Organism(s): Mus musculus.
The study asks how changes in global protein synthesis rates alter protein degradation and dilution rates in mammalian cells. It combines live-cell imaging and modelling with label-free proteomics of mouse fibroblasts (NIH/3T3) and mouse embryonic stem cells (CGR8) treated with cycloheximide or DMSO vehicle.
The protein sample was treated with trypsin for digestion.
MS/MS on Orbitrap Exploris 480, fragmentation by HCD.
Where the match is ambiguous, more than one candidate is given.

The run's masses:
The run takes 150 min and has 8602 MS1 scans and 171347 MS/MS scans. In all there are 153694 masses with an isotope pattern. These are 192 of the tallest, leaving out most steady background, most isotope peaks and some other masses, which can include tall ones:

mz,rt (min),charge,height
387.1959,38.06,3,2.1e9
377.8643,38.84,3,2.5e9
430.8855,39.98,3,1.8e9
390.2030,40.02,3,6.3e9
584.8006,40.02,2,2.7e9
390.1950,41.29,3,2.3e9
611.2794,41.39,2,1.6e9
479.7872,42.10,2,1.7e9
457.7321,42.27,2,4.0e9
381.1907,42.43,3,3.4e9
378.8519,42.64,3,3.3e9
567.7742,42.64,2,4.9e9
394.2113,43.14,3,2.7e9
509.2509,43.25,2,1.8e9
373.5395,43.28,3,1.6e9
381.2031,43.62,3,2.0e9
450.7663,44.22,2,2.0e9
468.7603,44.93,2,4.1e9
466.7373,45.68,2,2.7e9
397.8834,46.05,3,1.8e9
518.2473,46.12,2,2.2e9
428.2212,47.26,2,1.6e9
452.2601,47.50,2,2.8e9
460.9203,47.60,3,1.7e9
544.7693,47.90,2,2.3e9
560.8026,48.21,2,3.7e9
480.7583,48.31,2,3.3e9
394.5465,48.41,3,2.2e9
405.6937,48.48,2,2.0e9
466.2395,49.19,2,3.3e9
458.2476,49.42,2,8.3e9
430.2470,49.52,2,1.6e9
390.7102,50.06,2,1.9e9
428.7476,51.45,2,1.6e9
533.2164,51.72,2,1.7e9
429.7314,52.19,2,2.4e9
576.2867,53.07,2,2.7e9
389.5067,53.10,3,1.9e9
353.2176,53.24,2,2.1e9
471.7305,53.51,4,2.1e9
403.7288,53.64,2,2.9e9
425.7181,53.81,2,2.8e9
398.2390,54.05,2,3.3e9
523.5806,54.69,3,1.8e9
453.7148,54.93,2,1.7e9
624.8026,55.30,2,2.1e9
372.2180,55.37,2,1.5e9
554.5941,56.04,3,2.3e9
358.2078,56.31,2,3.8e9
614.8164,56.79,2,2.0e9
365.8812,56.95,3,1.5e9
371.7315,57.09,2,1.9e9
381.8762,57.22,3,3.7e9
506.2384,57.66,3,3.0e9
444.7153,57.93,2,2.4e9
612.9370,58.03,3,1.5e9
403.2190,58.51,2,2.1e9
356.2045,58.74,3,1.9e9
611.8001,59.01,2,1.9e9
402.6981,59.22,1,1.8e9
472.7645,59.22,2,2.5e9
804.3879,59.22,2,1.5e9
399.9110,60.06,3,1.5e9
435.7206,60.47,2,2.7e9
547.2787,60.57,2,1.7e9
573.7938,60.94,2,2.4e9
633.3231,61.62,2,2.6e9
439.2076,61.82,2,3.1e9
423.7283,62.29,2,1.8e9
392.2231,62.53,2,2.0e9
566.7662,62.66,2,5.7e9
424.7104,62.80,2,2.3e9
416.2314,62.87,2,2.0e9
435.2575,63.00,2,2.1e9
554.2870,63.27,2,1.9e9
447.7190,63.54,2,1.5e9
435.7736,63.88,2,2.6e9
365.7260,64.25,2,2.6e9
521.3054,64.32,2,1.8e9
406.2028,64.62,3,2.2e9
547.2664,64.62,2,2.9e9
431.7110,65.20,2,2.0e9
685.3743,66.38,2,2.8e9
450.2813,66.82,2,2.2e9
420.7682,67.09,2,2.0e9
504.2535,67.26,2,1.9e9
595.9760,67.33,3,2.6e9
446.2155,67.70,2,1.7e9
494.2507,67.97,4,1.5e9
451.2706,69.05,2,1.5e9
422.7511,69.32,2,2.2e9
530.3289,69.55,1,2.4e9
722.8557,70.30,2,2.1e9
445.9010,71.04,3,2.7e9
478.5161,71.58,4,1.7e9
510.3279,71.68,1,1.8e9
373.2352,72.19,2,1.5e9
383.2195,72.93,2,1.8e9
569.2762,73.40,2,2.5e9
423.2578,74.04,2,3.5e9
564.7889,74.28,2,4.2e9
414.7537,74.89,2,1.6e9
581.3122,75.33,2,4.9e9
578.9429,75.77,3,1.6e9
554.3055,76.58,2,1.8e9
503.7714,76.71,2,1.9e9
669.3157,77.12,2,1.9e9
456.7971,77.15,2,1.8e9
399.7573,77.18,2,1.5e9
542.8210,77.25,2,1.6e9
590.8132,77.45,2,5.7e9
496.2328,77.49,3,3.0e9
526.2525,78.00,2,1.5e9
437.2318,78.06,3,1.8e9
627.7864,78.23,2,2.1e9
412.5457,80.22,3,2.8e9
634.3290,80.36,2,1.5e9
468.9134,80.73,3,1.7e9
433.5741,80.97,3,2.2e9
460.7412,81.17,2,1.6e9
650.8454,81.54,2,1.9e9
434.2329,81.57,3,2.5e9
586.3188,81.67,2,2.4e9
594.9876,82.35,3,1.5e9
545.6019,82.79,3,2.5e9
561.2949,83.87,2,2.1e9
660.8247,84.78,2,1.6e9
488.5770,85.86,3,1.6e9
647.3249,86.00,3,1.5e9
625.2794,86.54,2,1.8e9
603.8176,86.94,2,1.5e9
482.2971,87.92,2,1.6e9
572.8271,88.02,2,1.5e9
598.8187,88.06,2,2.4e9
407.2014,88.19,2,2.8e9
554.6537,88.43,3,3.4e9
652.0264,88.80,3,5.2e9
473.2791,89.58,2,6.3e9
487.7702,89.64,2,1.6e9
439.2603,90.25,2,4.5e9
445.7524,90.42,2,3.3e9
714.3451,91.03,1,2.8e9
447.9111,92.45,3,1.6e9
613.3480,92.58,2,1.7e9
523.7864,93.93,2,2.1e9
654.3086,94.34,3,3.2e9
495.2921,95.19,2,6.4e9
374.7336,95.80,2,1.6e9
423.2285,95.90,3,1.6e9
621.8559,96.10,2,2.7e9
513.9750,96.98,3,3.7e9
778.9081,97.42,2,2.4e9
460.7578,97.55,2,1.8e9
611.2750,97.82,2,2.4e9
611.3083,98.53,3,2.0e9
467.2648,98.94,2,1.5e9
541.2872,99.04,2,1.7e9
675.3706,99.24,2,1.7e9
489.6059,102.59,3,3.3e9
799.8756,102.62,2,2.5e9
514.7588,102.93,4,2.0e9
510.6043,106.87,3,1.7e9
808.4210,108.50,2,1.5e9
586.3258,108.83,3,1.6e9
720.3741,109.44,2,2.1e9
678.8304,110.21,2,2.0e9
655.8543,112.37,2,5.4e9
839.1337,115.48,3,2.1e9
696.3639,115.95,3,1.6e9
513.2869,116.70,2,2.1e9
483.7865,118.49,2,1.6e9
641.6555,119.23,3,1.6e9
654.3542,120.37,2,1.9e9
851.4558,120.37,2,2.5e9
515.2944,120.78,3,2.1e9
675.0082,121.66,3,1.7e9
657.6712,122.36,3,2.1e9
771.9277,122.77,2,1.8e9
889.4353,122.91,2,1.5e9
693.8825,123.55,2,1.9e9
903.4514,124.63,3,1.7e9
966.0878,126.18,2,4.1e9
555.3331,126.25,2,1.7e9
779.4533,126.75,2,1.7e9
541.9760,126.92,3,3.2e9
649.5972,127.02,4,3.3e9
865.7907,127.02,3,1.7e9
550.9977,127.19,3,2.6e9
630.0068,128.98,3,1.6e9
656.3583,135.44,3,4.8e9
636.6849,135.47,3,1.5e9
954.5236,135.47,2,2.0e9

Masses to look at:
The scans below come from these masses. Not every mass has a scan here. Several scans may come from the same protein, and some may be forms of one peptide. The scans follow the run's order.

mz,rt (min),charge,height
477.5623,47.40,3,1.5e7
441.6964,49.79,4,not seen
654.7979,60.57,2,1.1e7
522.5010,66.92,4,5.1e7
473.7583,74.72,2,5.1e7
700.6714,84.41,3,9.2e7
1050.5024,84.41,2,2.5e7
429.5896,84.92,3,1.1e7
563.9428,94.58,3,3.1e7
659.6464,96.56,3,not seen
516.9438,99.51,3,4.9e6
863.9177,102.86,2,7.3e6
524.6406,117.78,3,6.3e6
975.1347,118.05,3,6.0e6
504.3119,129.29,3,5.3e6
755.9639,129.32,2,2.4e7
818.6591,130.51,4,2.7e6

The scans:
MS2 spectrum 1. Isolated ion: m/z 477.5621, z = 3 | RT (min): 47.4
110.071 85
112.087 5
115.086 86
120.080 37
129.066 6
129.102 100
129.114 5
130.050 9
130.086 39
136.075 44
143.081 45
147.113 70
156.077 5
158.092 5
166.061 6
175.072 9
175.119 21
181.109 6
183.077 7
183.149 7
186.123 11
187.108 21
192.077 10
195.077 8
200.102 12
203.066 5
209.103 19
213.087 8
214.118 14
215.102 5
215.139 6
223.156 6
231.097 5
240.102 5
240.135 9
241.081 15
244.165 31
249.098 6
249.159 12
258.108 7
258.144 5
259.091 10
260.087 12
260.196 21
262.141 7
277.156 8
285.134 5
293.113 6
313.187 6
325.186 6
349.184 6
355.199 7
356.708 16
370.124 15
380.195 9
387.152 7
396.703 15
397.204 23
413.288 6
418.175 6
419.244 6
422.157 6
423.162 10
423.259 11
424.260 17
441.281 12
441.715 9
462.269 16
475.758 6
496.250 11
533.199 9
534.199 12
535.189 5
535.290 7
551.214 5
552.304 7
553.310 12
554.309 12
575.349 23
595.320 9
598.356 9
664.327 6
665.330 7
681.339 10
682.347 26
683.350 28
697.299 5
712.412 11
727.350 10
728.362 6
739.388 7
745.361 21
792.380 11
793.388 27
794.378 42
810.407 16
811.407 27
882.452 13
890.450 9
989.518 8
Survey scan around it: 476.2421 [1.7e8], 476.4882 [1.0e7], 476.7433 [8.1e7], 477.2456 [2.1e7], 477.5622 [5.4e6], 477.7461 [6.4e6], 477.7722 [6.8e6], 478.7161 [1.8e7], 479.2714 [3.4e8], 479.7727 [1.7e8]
Top hit: DSFMSQHPEKPK, probability 0.90
Fragment matches:
- imm. H, 110.071
- imm. F, 120.080
- y1-H2O, 129.102
- y1-NH3, 130.086
- y1, 147.113
- a2, 175.072
- b2, 203.066
- y2, 244.165
- y8++, 475.758
- y5, 598.356

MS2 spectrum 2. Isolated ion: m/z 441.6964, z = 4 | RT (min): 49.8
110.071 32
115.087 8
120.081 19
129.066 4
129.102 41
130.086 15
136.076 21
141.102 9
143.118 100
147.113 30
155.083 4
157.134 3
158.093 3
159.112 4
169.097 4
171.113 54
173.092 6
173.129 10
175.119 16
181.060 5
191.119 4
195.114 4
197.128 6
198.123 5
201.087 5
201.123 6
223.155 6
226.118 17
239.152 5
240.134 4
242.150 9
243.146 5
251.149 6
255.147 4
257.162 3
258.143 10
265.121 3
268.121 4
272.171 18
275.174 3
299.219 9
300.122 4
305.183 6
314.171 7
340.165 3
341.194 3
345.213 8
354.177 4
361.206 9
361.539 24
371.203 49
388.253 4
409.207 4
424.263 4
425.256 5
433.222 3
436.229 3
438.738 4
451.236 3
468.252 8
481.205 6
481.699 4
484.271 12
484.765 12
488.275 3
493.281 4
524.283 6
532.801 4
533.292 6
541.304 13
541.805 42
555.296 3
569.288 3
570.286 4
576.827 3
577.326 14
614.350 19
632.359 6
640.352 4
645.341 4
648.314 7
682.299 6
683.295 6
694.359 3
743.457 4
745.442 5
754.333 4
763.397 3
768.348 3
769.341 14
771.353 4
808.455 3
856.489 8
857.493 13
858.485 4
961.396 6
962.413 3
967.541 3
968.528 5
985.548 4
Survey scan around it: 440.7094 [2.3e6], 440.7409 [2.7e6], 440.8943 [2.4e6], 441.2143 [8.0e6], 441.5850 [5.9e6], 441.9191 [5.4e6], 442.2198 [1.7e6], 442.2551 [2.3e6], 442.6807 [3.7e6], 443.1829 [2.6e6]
Top hit: none found

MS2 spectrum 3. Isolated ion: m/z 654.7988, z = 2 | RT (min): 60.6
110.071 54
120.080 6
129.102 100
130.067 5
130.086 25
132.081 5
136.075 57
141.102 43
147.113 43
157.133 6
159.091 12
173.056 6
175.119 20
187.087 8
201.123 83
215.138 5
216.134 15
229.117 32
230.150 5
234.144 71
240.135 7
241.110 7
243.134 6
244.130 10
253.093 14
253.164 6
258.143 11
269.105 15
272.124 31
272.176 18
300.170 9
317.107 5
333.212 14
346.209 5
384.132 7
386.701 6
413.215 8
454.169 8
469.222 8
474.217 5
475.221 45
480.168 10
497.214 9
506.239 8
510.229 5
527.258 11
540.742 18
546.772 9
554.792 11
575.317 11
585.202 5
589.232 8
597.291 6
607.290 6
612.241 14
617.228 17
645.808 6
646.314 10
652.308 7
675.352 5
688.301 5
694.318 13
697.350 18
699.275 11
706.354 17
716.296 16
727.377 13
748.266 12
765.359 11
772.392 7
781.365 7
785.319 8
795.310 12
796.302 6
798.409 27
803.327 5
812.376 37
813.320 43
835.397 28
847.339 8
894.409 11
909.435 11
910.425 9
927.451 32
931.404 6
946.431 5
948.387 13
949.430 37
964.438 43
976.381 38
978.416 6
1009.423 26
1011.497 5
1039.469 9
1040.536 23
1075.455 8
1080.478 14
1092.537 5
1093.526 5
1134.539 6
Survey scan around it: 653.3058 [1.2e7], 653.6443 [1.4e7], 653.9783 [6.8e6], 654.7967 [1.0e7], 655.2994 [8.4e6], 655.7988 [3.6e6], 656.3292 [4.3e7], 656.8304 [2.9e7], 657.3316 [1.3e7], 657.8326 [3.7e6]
Top hit: DIMHDSNYVSK, probability 0.99
Fragment matches:
- imm. H, 110.071
- y1-H2O, 129.102
- y1-NH3, 130.086
- imm. Y, 136.075
- y1, 147.113
- a2, 201.123
- y2-H2O, 216.134
- b2, 229.117
- y2, 234.144
- MH-CO internal, 241.110
- HD internal, 253.093
- MH internal, 269.105
- DSN internal, 317.107
- y3, 333.212
- MHD internal, 384.132
- HDSN internal, 454.169
- a4, 469.222
- y8++, 475.221
- DSNY internal, 480.168
- b4, 497.214
- y9++, 540.742
- b5, 612.241
- y6, 697.350
- b6, 699.275
- a7, 785.319
- b7-H2O, 795.310
- y7, 812.376
- b7, 813.320
- a8, 948.387
- y8, 949.430
- b8, 976.381
- b9, 1075.455
- y9, 1080.478

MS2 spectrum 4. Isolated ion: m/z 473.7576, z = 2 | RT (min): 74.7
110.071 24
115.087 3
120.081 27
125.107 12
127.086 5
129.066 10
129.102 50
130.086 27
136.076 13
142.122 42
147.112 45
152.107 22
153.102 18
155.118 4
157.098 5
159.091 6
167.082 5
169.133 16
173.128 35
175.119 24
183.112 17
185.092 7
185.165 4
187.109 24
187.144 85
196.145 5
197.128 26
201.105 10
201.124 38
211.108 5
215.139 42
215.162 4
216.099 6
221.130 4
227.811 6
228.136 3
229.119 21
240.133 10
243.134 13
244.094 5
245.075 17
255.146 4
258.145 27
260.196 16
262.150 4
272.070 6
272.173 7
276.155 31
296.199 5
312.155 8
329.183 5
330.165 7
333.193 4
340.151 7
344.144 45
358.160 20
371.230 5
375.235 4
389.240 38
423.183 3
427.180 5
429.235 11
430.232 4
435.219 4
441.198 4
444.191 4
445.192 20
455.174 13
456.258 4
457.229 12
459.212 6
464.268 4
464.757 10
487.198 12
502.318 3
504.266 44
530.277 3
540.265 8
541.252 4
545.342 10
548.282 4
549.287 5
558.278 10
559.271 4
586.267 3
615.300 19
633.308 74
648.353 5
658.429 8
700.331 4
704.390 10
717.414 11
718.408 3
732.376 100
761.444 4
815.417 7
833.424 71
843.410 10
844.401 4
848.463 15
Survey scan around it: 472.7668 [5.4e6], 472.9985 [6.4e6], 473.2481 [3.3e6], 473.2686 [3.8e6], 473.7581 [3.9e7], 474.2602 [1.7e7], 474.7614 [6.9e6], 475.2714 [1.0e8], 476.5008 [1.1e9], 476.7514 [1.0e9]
Top hit: LTVEDLEK, probability 0.99
Fragment matches:
- y1-H2O, 129.102
- y1-NH3, 130.086
- y1, 147.112
- TV-CO internal, 173.128
- TV-H2O internal, 183.112
- a2, 187.144
- b2-H2O, 197.128
- TV internal, 201.124
- VE-H2O internal, 211.108
- b2, 215.139
- VE internal, 229.119
- LE internal, 243.134
- ED internal, 245.075
- y2-H2O, 258.145
- y2, 276.155
- b3-H2O, 296.199
- TVE-H2O internal, 312.155
- TVE internal, 330.165
- EDL-H2O internal, 340.151
- VED internal, 344.144
- EDL internal, 358.160
- y3-H2O, 371.230
- y3, 389.240
- TVED internal, 445.192
- VEDL internal, 457.229
- p-H2O++, 464.757
- y4, 504.266
- b5-H2O, 540.265
- b5, 558.278
- y5-H2O, 615.300
- y5, 633.308
- y6, 732.376
- y7-H2O, 815.417
- y7, 833.424

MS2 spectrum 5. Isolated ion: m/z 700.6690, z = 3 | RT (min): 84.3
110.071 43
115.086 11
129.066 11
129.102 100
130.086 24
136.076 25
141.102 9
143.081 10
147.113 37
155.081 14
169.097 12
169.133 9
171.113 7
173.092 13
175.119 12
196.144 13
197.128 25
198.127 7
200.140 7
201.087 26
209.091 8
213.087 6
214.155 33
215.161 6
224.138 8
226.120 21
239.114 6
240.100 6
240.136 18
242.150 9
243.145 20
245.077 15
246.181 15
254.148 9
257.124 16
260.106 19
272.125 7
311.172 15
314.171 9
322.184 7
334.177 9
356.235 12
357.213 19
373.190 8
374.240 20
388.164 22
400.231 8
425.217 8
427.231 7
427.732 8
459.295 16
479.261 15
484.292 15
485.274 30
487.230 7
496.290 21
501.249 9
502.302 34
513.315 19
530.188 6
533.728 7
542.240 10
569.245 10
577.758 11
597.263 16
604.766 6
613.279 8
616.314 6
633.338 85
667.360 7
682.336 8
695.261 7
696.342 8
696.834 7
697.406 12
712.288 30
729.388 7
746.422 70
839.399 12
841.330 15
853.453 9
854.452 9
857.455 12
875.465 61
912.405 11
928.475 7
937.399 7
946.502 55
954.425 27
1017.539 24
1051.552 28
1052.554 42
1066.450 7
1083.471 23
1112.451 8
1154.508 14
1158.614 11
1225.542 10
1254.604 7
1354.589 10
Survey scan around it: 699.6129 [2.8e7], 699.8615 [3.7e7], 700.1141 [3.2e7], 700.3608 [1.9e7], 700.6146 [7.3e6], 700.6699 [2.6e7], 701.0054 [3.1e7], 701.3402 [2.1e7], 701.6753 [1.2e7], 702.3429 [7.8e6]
Top hit: KNPGVGNGDDEAAELMQQVK, probability 0.99
Fragment matches:
- AA-CO internal, 115.086
- y1-H2O, 129.102
- y1-NH3, 130.086
- AA internal, 143.081
- y1, 147.113
- PG internal, 155.081
- EA-CO internal, 173.092
- EA internal, 201.087
- b2-NH3, 226.120
- b5-NH3++, 240.136
- b2, 243.145
- DE internal, 245.077
- y2, 246.181
- PGV internal, 254.148
- QQ internal, 257.124
- MQ internal, 260.106
- EAA internal, 272.125
- PGVG internal, 311.172
- AEL internal, 314.171
- b3-H2O, 322.184
- b7++, 334.177
- y3-NH3, 357.213
- LMQ internal, 373.190
- y3, 374.240
- MQQ internal, 388.164
- PGVGN internal, 425.217
- b5-NH3, 479.261
- y4-NH3, 485.274
- MQQV internal, 487.230
- b5, 496.290
- LMQQ internal, 501.249
- y4, 502.302
- b11-NH3++, 533.728
- b11++, 542.240
- b12-NH3++, 569.245
- b12++, 577.758
- b13-NH3++, 604.766
- b13++, 613.279
- y5-NH3, 616.314
- y5, 633.338
- y6-NH3, 729.388
- y6, 746.422
- b9, 839.399
- y7-H2O, 857.455
- y7, 875.465
- b10-NH3, 937.399
- y8, 946.502
- b10, 954.425
- y9, 1017.539
- b11-NH3, 1066.450
- b11, 1083.471
- b12, 1154.508
- b13, 1225.542
- b14, 1354.589
Probably co-isolated: QLPAAAPDKTEVTGDHIPTPQDLPQR [z=4] - y1 175.119, b2 242.150, y3 400.231, y4 513.315, y7 853.453, y9 1051.552

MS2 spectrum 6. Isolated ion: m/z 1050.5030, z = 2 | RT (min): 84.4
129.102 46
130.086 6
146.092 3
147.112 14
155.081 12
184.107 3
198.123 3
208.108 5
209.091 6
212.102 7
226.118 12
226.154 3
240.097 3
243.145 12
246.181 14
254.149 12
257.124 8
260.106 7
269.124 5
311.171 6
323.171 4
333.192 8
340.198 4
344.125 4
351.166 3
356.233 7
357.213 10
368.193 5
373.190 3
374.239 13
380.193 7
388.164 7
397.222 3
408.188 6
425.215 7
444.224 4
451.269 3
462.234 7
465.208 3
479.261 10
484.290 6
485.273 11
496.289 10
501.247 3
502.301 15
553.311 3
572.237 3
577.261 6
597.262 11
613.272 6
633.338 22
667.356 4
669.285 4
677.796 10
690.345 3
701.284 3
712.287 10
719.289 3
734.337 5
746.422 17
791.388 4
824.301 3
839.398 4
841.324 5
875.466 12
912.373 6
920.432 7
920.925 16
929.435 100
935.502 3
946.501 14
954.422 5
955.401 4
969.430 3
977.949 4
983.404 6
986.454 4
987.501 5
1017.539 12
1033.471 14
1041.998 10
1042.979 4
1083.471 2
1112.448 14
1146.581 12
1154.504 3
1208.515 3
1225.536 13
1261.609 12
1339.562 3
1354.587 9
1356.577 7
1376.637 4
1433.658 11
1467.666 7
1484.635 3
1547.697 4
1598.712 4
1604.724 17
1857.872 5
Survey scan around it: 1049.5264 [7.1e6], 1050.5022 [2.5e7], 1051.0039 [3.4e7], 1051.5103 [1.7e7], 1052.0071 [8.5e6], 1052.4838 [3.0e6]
The same neutral mass as scan 5, at another charge and at about the same time. Recurring here: that scan's y2, y3, y4, y5, y6, y7, y8 and y9.
Top hit: KNPGVGNGDDEAAELMQQVK, probability 0.99
Fragment matches:
- y1-H2O, 129.102
- y1-NH3, 130.086
- y1, 147.112
- PG internal, 155.081
- NP-CO internal, 184.107
- NP internal, 212.102
- b2-NH3, 226.118
- b2, 243.145
- y2, 246.181
- PGV internal, 254.149
- QQ internal, 257.124
- MQ internal, 260.106
- NPG internal, 269.124
- PGVG internal, 311.171
- b3-NH3, 323.171
- b3, 340.198
- y3-NH3, 357.213
- NPGV internal, 368.193
- LMQ internal, 373.190
- y3, 374.239
- b4-NH3, 380.193
- MQQ internal, 388.164
- b4, 397.222
- PGVGN internal, 425.215
- b5-NH3, 479.261
- y4-H2O, 484.290
- y4-NH3, 485.273
- b5, 496.289
- LMQQ internal, 501.247
- y4, 502.301
- b6, 553.311
- b13++, 613.272
- y5, 633.338
- b7, 667.356
- b14-NH3++, 669.285
- b14++, 677.796
- b15++, 734.337
- y6, 746.422
- b9, 839.398
- y7, 875.466
- y18-H2O++, 920.432
- y18-NH3++, 920.925
- y18++, 929.435
- y8, 946.501
- b10, 954.422
- y19-NH3++, 977.949
- y19++, 986.454
- y9, 1017.539
- p-NH3++, 1041.998
- b11, 1083.471
- y10, 1146.581
- b12, 1154.504
- b13-NH3, 1208.515
- b13, 1225.536
- y11, 1261.609
- b14, 1354.587
- y12, 1376.637
- y13, 1433.658
- b15, 1467.666
- y14, 1547.697
- b16, 1598.712
- y15, 1604.724
- y18, 1857.872

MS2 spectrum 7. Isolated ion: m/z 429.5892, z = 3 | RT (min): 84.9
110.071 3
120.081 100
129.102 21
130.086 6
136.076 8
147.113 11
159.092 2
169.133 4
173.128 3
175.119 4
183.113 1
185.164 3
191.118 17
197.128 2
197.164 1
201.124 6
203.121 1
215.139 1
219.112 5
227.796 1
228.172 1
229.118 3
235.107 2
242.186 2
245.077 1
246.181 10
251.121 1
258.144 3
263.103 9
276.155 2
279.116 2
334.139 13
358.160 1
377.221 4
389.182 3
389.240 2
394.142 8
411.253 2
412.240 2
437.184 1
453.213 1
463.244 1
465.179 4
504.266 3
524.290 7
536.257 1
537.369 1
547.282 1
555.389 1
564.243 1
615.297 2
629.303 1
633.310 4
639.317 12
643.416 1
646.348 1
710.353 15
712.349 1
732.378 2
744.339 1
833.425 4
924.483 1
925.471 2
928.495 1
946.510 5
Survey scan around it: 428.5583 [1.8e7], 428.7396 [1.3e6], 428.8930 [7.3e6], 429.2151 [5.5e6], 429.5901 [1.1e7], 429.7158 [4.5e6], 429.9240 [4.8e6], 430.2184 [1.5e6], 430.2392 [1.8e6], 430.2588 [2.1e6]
Relative to scan 4, the neutral mass is about 340.25 Da heavier. The peaks in common include scan 4's y1, y2, y3, y4, y5, y6 and y7. Shifted by that mass: that scan's b2 to 555.389 (b5 here).
Top hit: VLKLTVEDLEK, probability 0.90
Fragment matches:
- y1-H2O, 129.102
- y1-NH3, 130.086
- y1, 147.113
- a2, 185.164
- y2-H2O, 258.144
- y2, 276.155
- y3, 389.240
- y4, 504.266
- b5, 555.389
- y5-H2O, 615.297
- y5, 633.310
- y6, 732.378
- y7, 833.425
- y8-H2O, 928.495
- y8, 946.510
Probably co-isolated: FADFMVK [z=2] - b2 219.112, y2 246.181, b3 334.139, y3 377.221, y4 524.290, y5 639.317, y6 710.353

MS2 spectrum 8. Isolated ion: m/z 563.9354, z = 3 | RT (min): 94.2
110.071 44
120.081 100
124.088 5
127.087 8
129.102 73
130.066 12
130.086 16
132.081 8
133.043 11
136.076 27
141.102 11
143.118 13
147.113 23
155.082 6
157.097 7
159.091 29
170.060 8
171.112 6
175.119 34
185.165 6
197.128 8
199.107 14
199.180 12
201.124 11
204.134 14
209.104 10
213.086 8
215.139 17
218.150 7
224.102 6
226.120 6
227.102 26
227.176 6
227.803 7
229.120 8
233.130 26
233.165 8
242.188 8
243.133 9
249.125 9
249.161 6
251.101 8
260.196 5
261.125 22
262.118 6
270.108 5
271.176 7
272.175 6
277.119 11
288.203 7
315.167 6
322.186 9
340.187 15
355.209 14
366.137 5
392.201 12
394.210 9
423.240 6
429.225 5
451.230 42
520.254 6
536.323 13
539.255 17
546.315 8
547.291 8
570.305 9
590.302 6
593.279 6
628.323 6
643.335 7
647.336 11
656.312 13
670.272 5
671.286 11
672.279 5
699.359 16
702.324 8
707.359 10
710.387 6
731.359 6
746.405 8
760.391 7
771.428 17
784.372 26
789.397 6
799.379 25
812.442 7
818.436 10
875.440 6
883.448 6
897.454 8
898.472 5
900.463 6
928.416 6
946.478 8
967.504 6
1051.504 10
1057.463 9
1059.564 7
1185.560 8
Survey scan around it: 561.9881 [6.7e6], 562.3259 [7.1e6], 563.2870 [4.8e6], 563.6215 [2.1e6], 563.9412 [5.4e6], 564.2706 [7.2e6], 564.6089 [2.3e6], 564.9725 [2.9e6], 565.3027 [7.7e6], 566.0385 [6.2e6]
Top hit: MPYLKEEPYFGMGK, probability 0.99
Fragment matches:
- imm. F, 120.081
- y1-H2O, 129.102
- y1-NH3, 130.086
- imm. Y, 136.076
- y1, 147.113
- y2, 204.134
- y4, 392.201
- y13+++, 520.254
- y5, 539.255
- y10++, 593.279
- y6, 702.324
- y12++, 731.359
- PYLKEE internal, 760.391
- y7, 799.379
- y8, 928.416
- y9, 1057.463
- y10, 1185.560
Probably co-isolated: WSMPELAEVEENKK [z=3] - y5 647.336, y6 746.405, y7 875.440, y8 946.478, y9 1059.564

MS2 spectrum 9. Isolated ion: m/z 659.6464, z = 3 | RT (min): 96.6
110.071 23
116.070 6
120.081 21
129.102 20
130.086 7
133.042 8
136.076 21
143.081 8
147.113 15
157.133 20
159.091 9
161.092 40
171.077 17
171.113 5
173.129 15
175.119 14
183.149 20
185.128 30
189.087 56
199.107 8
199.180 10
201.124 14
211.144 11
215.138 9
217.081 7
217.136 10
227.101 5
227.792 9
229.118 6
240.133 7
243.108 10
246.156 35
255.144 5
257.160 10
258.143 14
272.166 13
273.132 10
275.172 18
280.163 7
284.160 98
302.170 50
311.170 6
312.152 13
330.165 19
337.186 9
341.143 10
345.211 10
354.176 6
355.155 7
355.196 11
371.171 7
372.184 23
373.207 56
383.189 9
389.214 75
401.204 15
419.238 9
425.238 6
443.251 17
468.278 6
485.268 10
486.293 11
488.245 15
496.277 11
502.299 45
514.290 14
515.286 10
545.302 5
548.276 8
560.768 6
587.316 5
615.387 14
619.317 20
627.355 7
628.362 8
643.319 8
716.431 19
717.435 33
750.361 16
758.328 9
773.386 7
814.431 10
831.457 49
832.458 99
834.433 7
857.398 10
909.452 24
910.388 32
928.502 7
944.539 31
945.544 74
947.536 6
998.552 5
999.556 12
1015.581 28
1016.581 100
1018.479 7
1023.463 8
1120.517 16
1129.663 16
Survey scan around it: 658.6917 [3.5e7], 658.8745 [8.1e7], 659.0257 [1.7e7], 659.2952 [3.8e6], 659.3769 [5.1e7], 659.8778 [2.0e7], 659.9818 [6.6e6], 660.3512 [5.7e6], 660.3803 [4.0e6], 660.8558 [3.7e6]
Top hit: EKANEDAVPLC[+57.0215]MAEFPR, probability 0.90
Fragment matches:
- imm. F, 120.081
- imm. C(cam), 133.042
- y1, 175.119
- b2-H2O, 240.133
- y2-NH3, 255.144
- b2, 258.143
- y2, 272.166
- b3-H2O, 311.170
- b3-NH3, 312.152
- y3, 419.238
- y4, 548.276
- y9++, 560.768
- y5, 619.317
- y6, 750.361
- b7, 758.328
- b8, 857.398
- y7, 910.388
- y8, 1023.463
- y9, 1120.517
Probably co-isolated: TSIAIDTIINQK [z=2] - y1 147.113, b2 189.087, y2 275.172, b3 302.170, b4 373.207, y3 389.214, b5 486.293, y4 502.299, y6 716.431, y7 831.457, y8 944.539, y9 1015.581

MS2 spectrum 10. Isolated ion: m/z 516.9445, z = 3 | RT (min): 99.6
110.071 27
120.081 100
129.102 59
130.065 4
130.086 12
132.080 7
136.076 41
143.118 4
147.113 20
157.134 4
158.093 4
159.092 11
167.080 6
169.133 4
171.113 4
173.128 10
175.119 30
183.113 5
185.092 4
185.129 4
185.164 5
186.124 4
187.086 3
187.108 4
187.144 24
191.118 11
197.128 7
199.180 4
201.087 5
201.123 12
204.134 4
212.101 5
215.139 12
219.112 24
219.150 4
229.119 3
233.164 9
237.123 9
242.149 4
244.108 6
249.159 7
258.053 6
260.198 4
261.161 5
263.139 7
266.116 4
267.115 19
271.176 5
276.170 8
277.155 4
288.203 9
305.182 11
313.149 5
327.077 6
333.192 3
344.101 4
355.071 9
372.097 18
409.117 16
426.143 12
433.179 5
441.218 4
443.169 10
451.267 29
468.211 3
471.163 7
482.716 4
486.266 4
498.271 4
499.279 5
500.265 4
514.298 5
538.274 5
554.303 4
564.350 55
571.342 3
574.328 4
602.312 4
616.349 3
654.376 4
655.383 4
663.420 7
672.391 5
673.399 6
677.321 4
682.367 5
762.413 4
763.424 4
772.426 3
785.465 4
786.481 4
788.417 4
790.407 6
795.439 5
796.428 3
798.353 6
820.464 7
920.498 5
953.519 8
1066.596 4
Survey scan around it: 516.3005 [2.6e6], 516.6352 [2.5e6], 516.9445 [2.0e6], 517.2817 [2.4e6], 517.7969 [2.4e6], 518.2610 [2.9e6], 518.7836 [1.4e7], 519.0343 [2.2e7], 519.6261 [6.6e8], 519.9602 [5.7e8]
Top hit: AFTYLSALQLHER, probability 0.99
Fragment matches:
- imm. H, 110.071
- imm. F, 120.081
- imm. Y, 136.076
- y1-NH3, 158.093
- y1, 175.119
- a2, 191.118
- b2, 219.112
- y3, 441.218
- y4, 554.303
- y5, 682.367
- y6, 795.439
- y8, 953.519
- y9, 1066.596

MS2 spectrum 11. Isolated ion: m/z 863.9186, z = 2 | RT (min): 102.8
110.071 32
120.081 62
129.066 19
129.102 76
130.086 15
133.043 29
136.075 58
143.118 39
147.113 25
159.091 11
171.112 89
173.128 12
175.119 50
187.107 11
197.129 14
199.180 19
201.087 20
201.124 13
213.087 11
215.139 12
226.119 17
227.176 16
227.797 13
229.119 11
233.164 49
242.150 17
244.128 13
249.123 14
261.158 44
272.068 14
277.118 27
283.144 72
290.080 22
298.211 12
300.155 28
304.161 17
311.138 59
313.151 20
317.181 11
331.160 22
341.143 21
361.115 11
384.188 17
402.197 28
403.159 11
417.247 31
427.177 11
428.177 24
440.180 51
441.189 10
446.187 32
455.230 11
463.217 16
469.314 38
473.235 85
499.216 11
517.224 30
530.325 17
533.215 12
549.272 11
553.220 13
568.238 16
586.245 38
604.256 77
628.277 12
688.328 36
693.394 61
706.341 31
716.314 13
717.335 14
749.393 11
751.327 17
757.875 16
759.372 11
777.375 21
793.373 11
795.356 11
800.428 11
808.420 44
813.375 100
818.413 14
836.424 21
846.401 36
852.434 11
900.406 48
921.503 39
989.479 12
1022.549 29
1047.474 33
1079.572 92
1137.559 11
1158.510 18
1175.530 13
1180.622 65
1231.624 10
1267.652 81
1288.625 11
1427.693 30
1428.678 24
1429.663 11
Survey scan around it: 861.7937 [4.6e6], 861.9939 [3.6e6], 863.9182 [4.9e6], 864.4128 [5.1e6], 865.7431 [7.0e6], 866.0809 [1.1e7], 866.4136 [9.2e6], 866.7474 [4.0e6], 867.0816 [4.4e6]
Top hit: VAEC[+57.0215]STGTLDYILER, probability 0.99
Fragment matches:
- imm. C(cam), 133.043
- imm. Y, 136.075
- a2, 143.118
- b2, 171.112
- y1, 175.119
- b3, 300.155
- y2, 304.161
- AEC[+57.0215] internal, 361.115
- y3, 417.247
- y4, 530.325
- y5, 693.394
- y6, 808.420
- y7, 921.503
- y8, 1022.549
- y9, 1079.572
- y10, 1180.622
- y11, 1267.652
- y12, 1427.693
Probably co-isolated: YFEIQFSPGGEPDGGK [z=2] - y1 147.113, y3 261.158, b2 311.138, b3 440.180, y5 473.235, y9 813.375, y10 900.406, y11 1047.474, y12 1175.530

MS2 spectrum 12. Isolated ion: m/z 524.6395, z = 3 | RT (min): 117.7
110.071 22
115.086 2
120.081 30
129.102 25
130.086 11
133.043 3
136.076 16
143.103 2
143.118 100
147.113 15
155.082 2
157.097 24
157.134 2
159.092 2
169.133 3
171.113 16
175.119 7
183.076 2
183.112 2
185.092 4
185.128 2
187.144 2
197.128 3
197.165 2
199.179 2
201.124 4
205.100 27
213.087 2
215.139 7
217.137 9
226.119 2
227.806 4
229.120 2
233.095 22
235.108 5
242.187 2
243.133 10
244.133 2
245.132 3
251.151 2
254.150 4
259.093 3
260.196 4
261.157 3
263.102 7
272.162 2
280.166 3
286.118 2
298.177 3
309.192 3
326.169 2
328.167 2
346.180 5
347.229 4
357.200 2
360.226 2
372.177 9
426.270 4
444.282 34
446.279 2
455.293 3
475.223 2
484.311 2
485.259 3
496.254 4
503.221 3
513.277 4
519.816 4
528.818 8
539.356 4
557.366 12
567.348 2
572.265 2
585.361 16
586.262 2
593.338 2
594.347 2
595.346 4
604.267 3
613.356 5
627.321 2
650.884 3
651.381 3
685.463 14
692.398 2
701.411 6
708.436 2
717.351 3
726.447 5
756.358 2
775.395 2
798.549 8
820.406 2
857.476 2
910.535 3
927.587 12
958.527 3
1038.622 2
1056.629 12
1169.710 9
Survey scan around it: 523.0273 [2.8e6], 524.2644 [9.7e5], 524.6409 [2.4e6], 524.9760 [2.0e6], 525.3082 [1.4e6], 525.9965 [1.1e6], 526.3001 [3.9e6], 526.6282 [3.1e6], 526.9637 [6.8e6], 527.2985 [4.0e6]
Top hit: GITMLEEIKLPSIK, probability 0.99
Fragment matches:
- y1-H2O, 129.102
- y1-NH3, 130.086
- a2, 143.118
- y1, 147.113
- PS-CO internal, 157.097
- b2, 171.113
- SI-H2O internal, 183.112
- PS internal, 185.092
- IT-CO internal, 187.144
- IT-H2O internal, 197.128
- SI internal, 201.124
- TM-CO internal, 205.100
- IT internal, 215.139
- ML-CO internal, 217.137
- TM internal, 233.095
- y2-H2O, 242.187
- LE internal, 243.133
- ML internal, 245.132
- b3-H2O, 254.150
- EE internal, 259.093
- y2, 260.196
- b3, 272.162
- LPS-H2O internal, 280.166
- LPS internal, 298.177
- ITM-H2O internal, 328.167
- ITM internal, 346.180
- y3, 347.229
- LEE internal, 372.177
- y4-H2O, 426.270
- y4, 444.282
- y8-H2O++, 455.293
- TMLE internal, 475.223
- EIKL internal, 484.311
- LEEI internal, 485.259
- y9-H2O++, 519.816
- y9++, 528.818
- y5-H2O, 539.356
- y5, 557.366
- y10++, 585.361
- b6-H2O, 627.321
- y11++, 650.884
- y11++ isotope, 651.381
- y6, 685.463
- y12-H2O++, 692.398
- y12++, 701.411
- b7-H2O, 756.358
- y7, 798.549
- y8, 927.587
- y9-H2O, 1038.622
- y9, 1056.629
- y10, 1169.710

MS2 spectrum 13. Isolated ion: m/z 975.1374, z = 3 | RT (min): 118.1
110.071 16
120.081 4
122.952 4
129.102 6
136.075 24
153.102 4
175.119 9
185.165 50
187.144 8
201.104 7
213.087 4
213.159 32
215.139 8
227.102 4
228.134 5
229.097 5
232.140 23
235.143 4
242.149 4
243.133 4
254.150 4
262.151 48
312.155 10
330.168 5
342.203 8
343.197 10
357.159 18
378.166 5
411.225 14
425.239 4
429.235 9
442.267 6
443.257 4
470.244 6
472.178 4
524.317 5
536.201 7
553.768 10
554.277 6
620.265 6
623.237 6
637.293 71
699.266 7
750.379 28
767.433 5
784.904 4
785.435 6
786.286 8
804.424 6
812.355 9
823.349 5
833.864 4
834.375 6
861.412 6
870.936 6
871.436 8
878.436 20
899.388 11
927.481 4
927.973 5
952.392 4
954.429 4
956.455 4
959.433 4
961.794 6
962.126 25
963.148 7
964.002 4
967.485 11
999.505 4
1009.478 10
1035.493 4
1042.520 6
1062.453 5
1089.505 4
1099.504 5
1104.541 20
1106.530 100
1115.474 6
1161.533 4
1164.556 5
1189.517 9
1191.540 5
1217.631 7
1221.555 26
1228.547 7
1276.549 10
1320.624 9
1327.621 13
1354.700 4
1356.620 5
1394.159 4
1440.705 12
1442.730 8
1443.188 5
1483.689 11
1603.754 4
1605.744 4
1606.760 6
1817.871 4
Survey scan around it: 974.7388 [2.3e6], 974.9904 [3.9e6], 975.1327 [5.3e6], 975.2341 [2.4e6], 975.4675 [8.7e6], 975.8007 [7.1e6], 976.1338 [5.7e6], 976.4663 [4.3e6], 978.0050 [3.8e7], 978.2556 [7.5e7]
Top hit: VIESISPDGHEYIYVDPMQLPYDSR, probability 0.90
Fragment matches:
- imm. H, 110.071
- imm. Y, 136.075
- y1, 175.119
- a2, 185.165
- PD internal, 213.087
- b2, 213.159
- IE-CO internal, 215.139
- QL internal, 242.149
- IE internal, 243.133
- y2, 262.151
- VDP internal, 312.155
- IES internal, 330.168
- b3, 342.203
- PMQ internal, 357.159
- YVD internal, 378.166
- b4-H2O, 411.225
- b4, 429.235
- PMQL internal, 470.244
- y9++, 553.768
- y5-NH3, 620.265
- y5, 637.293
- y6, 750.379
- y7-NH3, 861.412
- y7, 878.436
- y8, 1009.478
- y9-NH3, 1089.505
- y18++, 1099.504
- y9, 1106.530
- b11, 1164.556
- y20++, 1191.540
- y10, 1221.555
- y11, 1320.624
- b12, 1327.621
- b13, 1440.705
- y12, 1483.689
- b14, 1603.754
- b16, 1817.871

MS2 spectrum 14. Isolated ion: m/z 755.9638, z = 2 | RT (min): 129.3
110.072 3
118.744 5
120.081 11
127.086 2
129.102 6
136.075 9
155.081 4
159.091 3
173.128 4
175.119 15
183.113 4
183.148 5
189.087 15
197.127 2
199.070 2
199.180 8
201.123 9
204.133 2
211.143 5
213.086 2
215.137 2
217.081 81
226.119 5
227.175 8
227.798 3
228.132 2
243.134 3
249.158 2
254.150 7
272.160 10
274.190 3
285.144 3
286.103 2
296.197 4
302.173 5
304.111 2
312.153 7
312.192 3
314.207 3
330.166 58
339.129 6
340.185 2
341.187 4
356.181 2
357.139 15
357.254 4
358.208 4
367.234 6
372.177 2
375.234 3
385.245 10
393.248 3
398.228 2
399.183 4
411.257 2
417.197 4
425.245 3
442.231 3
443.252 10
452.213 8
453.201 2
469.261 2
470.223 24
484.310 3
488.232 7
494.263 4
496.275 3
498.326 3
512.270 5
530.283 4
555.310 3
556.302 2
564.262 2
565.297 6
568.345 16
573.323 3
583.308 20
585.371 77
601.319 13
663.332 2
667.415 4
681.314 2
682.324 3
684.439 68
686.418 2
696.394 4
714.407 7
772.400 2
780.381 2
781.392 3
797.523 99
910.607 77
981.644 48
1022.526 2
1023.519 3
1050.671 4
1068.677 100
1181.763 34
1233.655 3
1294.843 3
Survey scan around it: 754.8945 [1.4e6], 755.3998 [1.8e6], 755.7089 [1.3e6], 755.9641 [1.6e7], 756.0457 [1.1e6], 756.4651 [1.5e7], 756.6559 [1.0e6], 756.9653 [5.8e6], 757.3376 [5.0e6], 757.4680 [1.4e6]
Top hit: SEILSAILVPLTVR, probability 0.99
Fragment matches:
- LS-CO internal, 173.128
- y1, 175.119
- LS-H2O internal, 183.113
- PL-CO internal, 183.148
- a2, 189.087
- VP internal, 197.127
- b2-H2O, 199.070
- IL-CO internal, 199.180
- LS internal, 201.123
- PL internal, 211.143
- LT internal, 215.137
- b2, 217.081
- IL internal, 227.175
- EI internal, 243.134
- LSA-H2O internal, 254.150
- LSA internal, 272.160
- y2, 274.190
- ILS-H2O internal, 296.197
- a3, 302.173
- b3-H2O, 312.153
- PLT internal, 312.192
- ILS internal, 314.207
- b3, 330.166
- y3-NH3, 358.208
- y3, 375.234
- ILSA internal, 385.245
- VPLT internal, 411.257
- b4, 443.252
- b5-H2O, 512.270
- b5, 530.283
- y5-NH3, 568.345
- a6, 573.323
- b6-H2O, 583.308
- y5, 585.371
- b6, 601.319
- y6-NH3, 667.415
- y6, 684.439
- b7-H2O, 696.394
- b7, 714.407
- y7, 797.523
- y8, 910.607
- y9, 981.644
- y10-H2O, 1050.671
- y10, 1068.677
- y11, 1181.763
- y12, 1294.843

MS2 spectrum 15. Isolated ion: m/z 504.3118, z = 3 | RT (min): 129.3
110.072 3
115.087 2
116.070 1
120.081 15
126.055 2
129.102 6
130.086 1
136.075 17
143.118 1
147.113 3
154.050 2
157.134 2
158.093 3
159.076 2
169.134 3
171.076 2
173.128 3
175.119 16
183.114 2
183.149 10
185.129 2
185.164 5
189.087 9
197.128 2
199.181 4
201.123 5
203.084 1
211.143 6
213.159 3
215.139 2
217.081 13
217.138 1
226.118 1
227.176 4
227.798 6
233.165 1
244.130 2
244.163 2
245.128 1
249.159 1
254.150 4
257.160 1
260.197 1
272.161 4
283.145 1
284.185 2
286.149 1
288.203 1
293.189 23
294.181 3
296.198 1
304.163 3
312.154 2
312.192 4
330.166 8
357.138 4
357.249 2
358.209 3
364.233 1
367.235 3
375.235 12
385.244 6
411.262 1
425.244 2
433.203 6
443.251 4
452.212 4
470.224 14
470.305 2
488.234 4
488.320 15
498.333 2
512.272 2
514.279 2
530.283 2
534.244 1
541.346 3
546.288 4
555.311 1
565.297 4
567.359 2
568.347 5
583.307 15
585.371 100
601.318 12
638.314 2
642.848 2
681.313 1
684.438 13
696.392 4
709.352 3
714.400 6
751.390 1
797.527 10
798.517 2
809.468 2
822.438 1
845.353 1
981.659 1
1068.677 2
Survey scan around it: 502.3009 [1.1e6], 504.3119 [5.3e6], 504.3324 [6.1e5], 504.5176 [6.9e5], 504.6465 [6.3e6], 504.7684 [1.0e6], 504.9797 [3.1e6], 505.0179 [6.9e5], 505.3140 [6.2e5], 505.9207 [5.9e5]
Same neutral mass as scan 14, in a different charge state and at about the same time. The peaks in common include that scan's b6, b7, y1, y3, y5, y6, y7 and y10.
Top hit: SEILSAILVPLTVR, probability 0.99
Fragment matches:
- AI-CO internal, 157.134
- y1-NH3, 158.093
- SA internal, 159.076
- VP-CO internal, 169.134
- LS-CO internal, 173.128
- y1, 175.119
- LS-H2O internal, 183.114
- PL-CO internal, 183.149
- AI internal, 185.129
- LV-CO internal, 185.164
- a2, 189.087
- VP internal, 197.128
- IL-CO internal, 199.181
- LS internal, 201.123
- PL internal, 211.143
- LV internal, 213.159
- LT internal, 215.139
- b2, 217.081
- IL internal, 227.176
- LSA-H2O internal, 254.150
- y2-NH3, 257.160
- LSA internal, 272.161
- y5-H2O++, 284.185
- y5++, 293.189
- PLT-H2O internal, 294.181
- b3-H2O, 312.154
- PLT internal, 312.192
- b3, 330.166
- y3-NH3, 358.209
- y3, 375.235
- ILSA internal, 385.244
- VPLT internal, 411.262
- b4-H2O, 425.244
- b4, 443.251
- y4-H2O, 470.305
- y4, 488.320
- b5-H2O, 512.272
- b5, 530.283
- y5-H2O, 567.359
- y5-NH3, 568.347
- b6-H2O, 583.307
- y5, 585.371
- b6, 601.318
- y6, 684.438
- b7-H2O, 696.392
- b7, 714.400
- y7, 797.527
- b8-H2O, 809.468
- y10, 1068.677

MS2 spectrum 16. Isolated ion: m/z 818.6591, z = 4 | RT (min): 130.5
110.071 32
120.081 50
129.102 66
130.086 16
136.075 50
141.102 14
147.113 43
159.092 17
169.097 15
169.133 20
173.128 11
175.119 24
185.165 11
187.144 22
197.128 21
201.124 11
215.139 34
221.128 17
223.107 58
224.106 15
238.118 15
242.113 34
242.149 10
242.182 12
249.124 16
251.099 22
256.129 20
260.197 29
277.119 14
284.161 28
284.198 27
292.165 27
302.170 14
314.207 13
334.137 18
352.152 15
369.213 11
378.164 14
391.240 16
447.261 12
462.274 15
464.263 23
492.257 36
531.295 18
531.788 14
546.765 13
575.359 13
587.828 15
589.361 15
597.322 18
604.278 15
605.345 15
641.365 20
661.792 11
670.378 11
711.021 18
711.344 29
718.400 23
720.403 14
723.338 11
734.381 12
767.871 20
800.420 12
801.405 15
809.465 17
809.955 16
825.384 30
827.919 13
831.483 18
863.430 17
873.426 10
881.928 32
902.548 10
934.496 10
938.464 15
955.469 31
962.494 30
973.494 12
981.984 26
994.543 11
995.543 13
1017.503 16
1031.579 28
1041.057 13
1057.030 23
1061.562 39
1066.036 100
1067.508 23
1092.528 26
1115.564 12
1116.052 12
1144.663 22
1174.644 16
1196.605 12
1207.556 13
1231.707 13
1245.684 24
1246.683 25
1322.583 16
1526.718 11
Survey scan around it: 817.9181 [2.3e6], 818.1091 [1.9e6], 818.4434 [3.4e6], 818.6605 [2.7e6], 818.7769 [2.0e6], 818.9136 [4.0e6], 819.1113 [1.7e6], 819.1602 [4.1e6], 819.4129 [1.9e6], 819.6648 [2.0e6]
Top hit: SYTFELSTLVPASILDLVDDHHGSGGGQTVR, probability 0.99
Fragment matches:
- imm. H, 110.071
- imm. F, 120.081
- imm. Y, 136.075
- y1, 175.119
- a2, 223.107
- PAS-H2O internal, 238.118
- b2, 251.099
- PAS internal, 256.129
- LST-H2O internal, 284.161
- LST internal, 302.170
- TLV internal, 314.207
- b3-H2O, 334.137
- b3, 352.152
- PASI internal, 369.213
- TFE internal, 378.164
- y11++, 546.765
- PASILD internal, 597.322
- y12++, 604.278
- y13++, 661.792
- y21+++, 711.021
- b6-H2O, 723.338
- y15++, 767.871
- y16++, 825.384
- y17++, 881.928
- y18++, 938.464
- y10, 955.469
- y19++, 981.984
- y20++, 1017.503
- y21-H2O++, 1057.030
- y21++, 1066.036
- y11, 1092.528
- y22++, 1115.564
- y12, 1207.556
- y13, 1322.583
Probably co-isolated: GTTITLVLKEEASDYLELDTIK [z=3] - y1 147.113, y2 260.197, y6 718.400, y7 831.483, y8 994.543, y10 1196.605

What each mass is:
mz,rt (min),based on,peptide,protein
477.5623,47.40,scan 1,DSFMSQHPEKPK,Pdgfra
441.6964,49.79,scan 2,unlabelled,-
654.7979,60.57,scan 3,DIMHDSNYVSK,Pdgfra
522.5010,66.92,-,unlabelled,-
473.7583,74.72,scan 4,LTVEDLEK,Mapre1
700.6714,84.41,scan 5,KNPGVGNGDDEAAELMQQVK,Mapre1
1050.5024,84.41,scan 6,KNPGVGNGDDEAAELMQQVK,Mapre1
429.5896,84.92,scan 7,VLKLTVEDLEK,Mapre1
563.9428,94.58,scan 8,MPYLKEEPYFGMGK,Fto
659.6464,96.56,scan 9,EKANEDAVPLC[+57.0215]MAEFPR,Fto
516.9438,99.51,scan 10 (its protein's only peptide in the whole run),AFTYLSALQLHER,Zfp869 (rests on one peptide)
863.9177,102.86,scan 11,VAEC[+57.0215]STGTLDYILER,Fto
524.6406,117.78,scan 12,GITMLEEIKLPSIK,Pdgfra
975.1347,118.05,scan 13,VIESISPDGHEYIYVDPMQLPYDSR,Pdgfra
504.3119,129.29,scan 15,SEILSAILVPLTVR,Fto
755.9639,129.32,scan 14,SEILSAILVPLTVR,Fto
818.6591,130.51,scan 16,SYTFELSTLVPASILDLVDDHHGSGGGQTVR,Pdgfra

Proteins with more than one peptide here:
- Scans 1, 3, 12, 13 and 16: 5 peptides of Platelet-derived growth factor receptor alpha (Pdgfra, P26618). These scans cover residues 257-270, 404-434, 561-585, 691-702 and 842-852 of its 1089 residues.
- Scans 4, 5, 6 and 7: 3 peptides of Microtubule-associated protein RP/EB family member 1 (Mapre1, Q61166). These scans cover residues 182-212 of its 268 residues.
- Scans 8, 9, 11, 14 and 15: 4 peptides of Alpha-ketoglutarate-dependent dioxygenase FTO (Fto, Q8BGW1). These scans cover residues 161-177, 209-222, 320-334 and 429-442 of its 502 residues.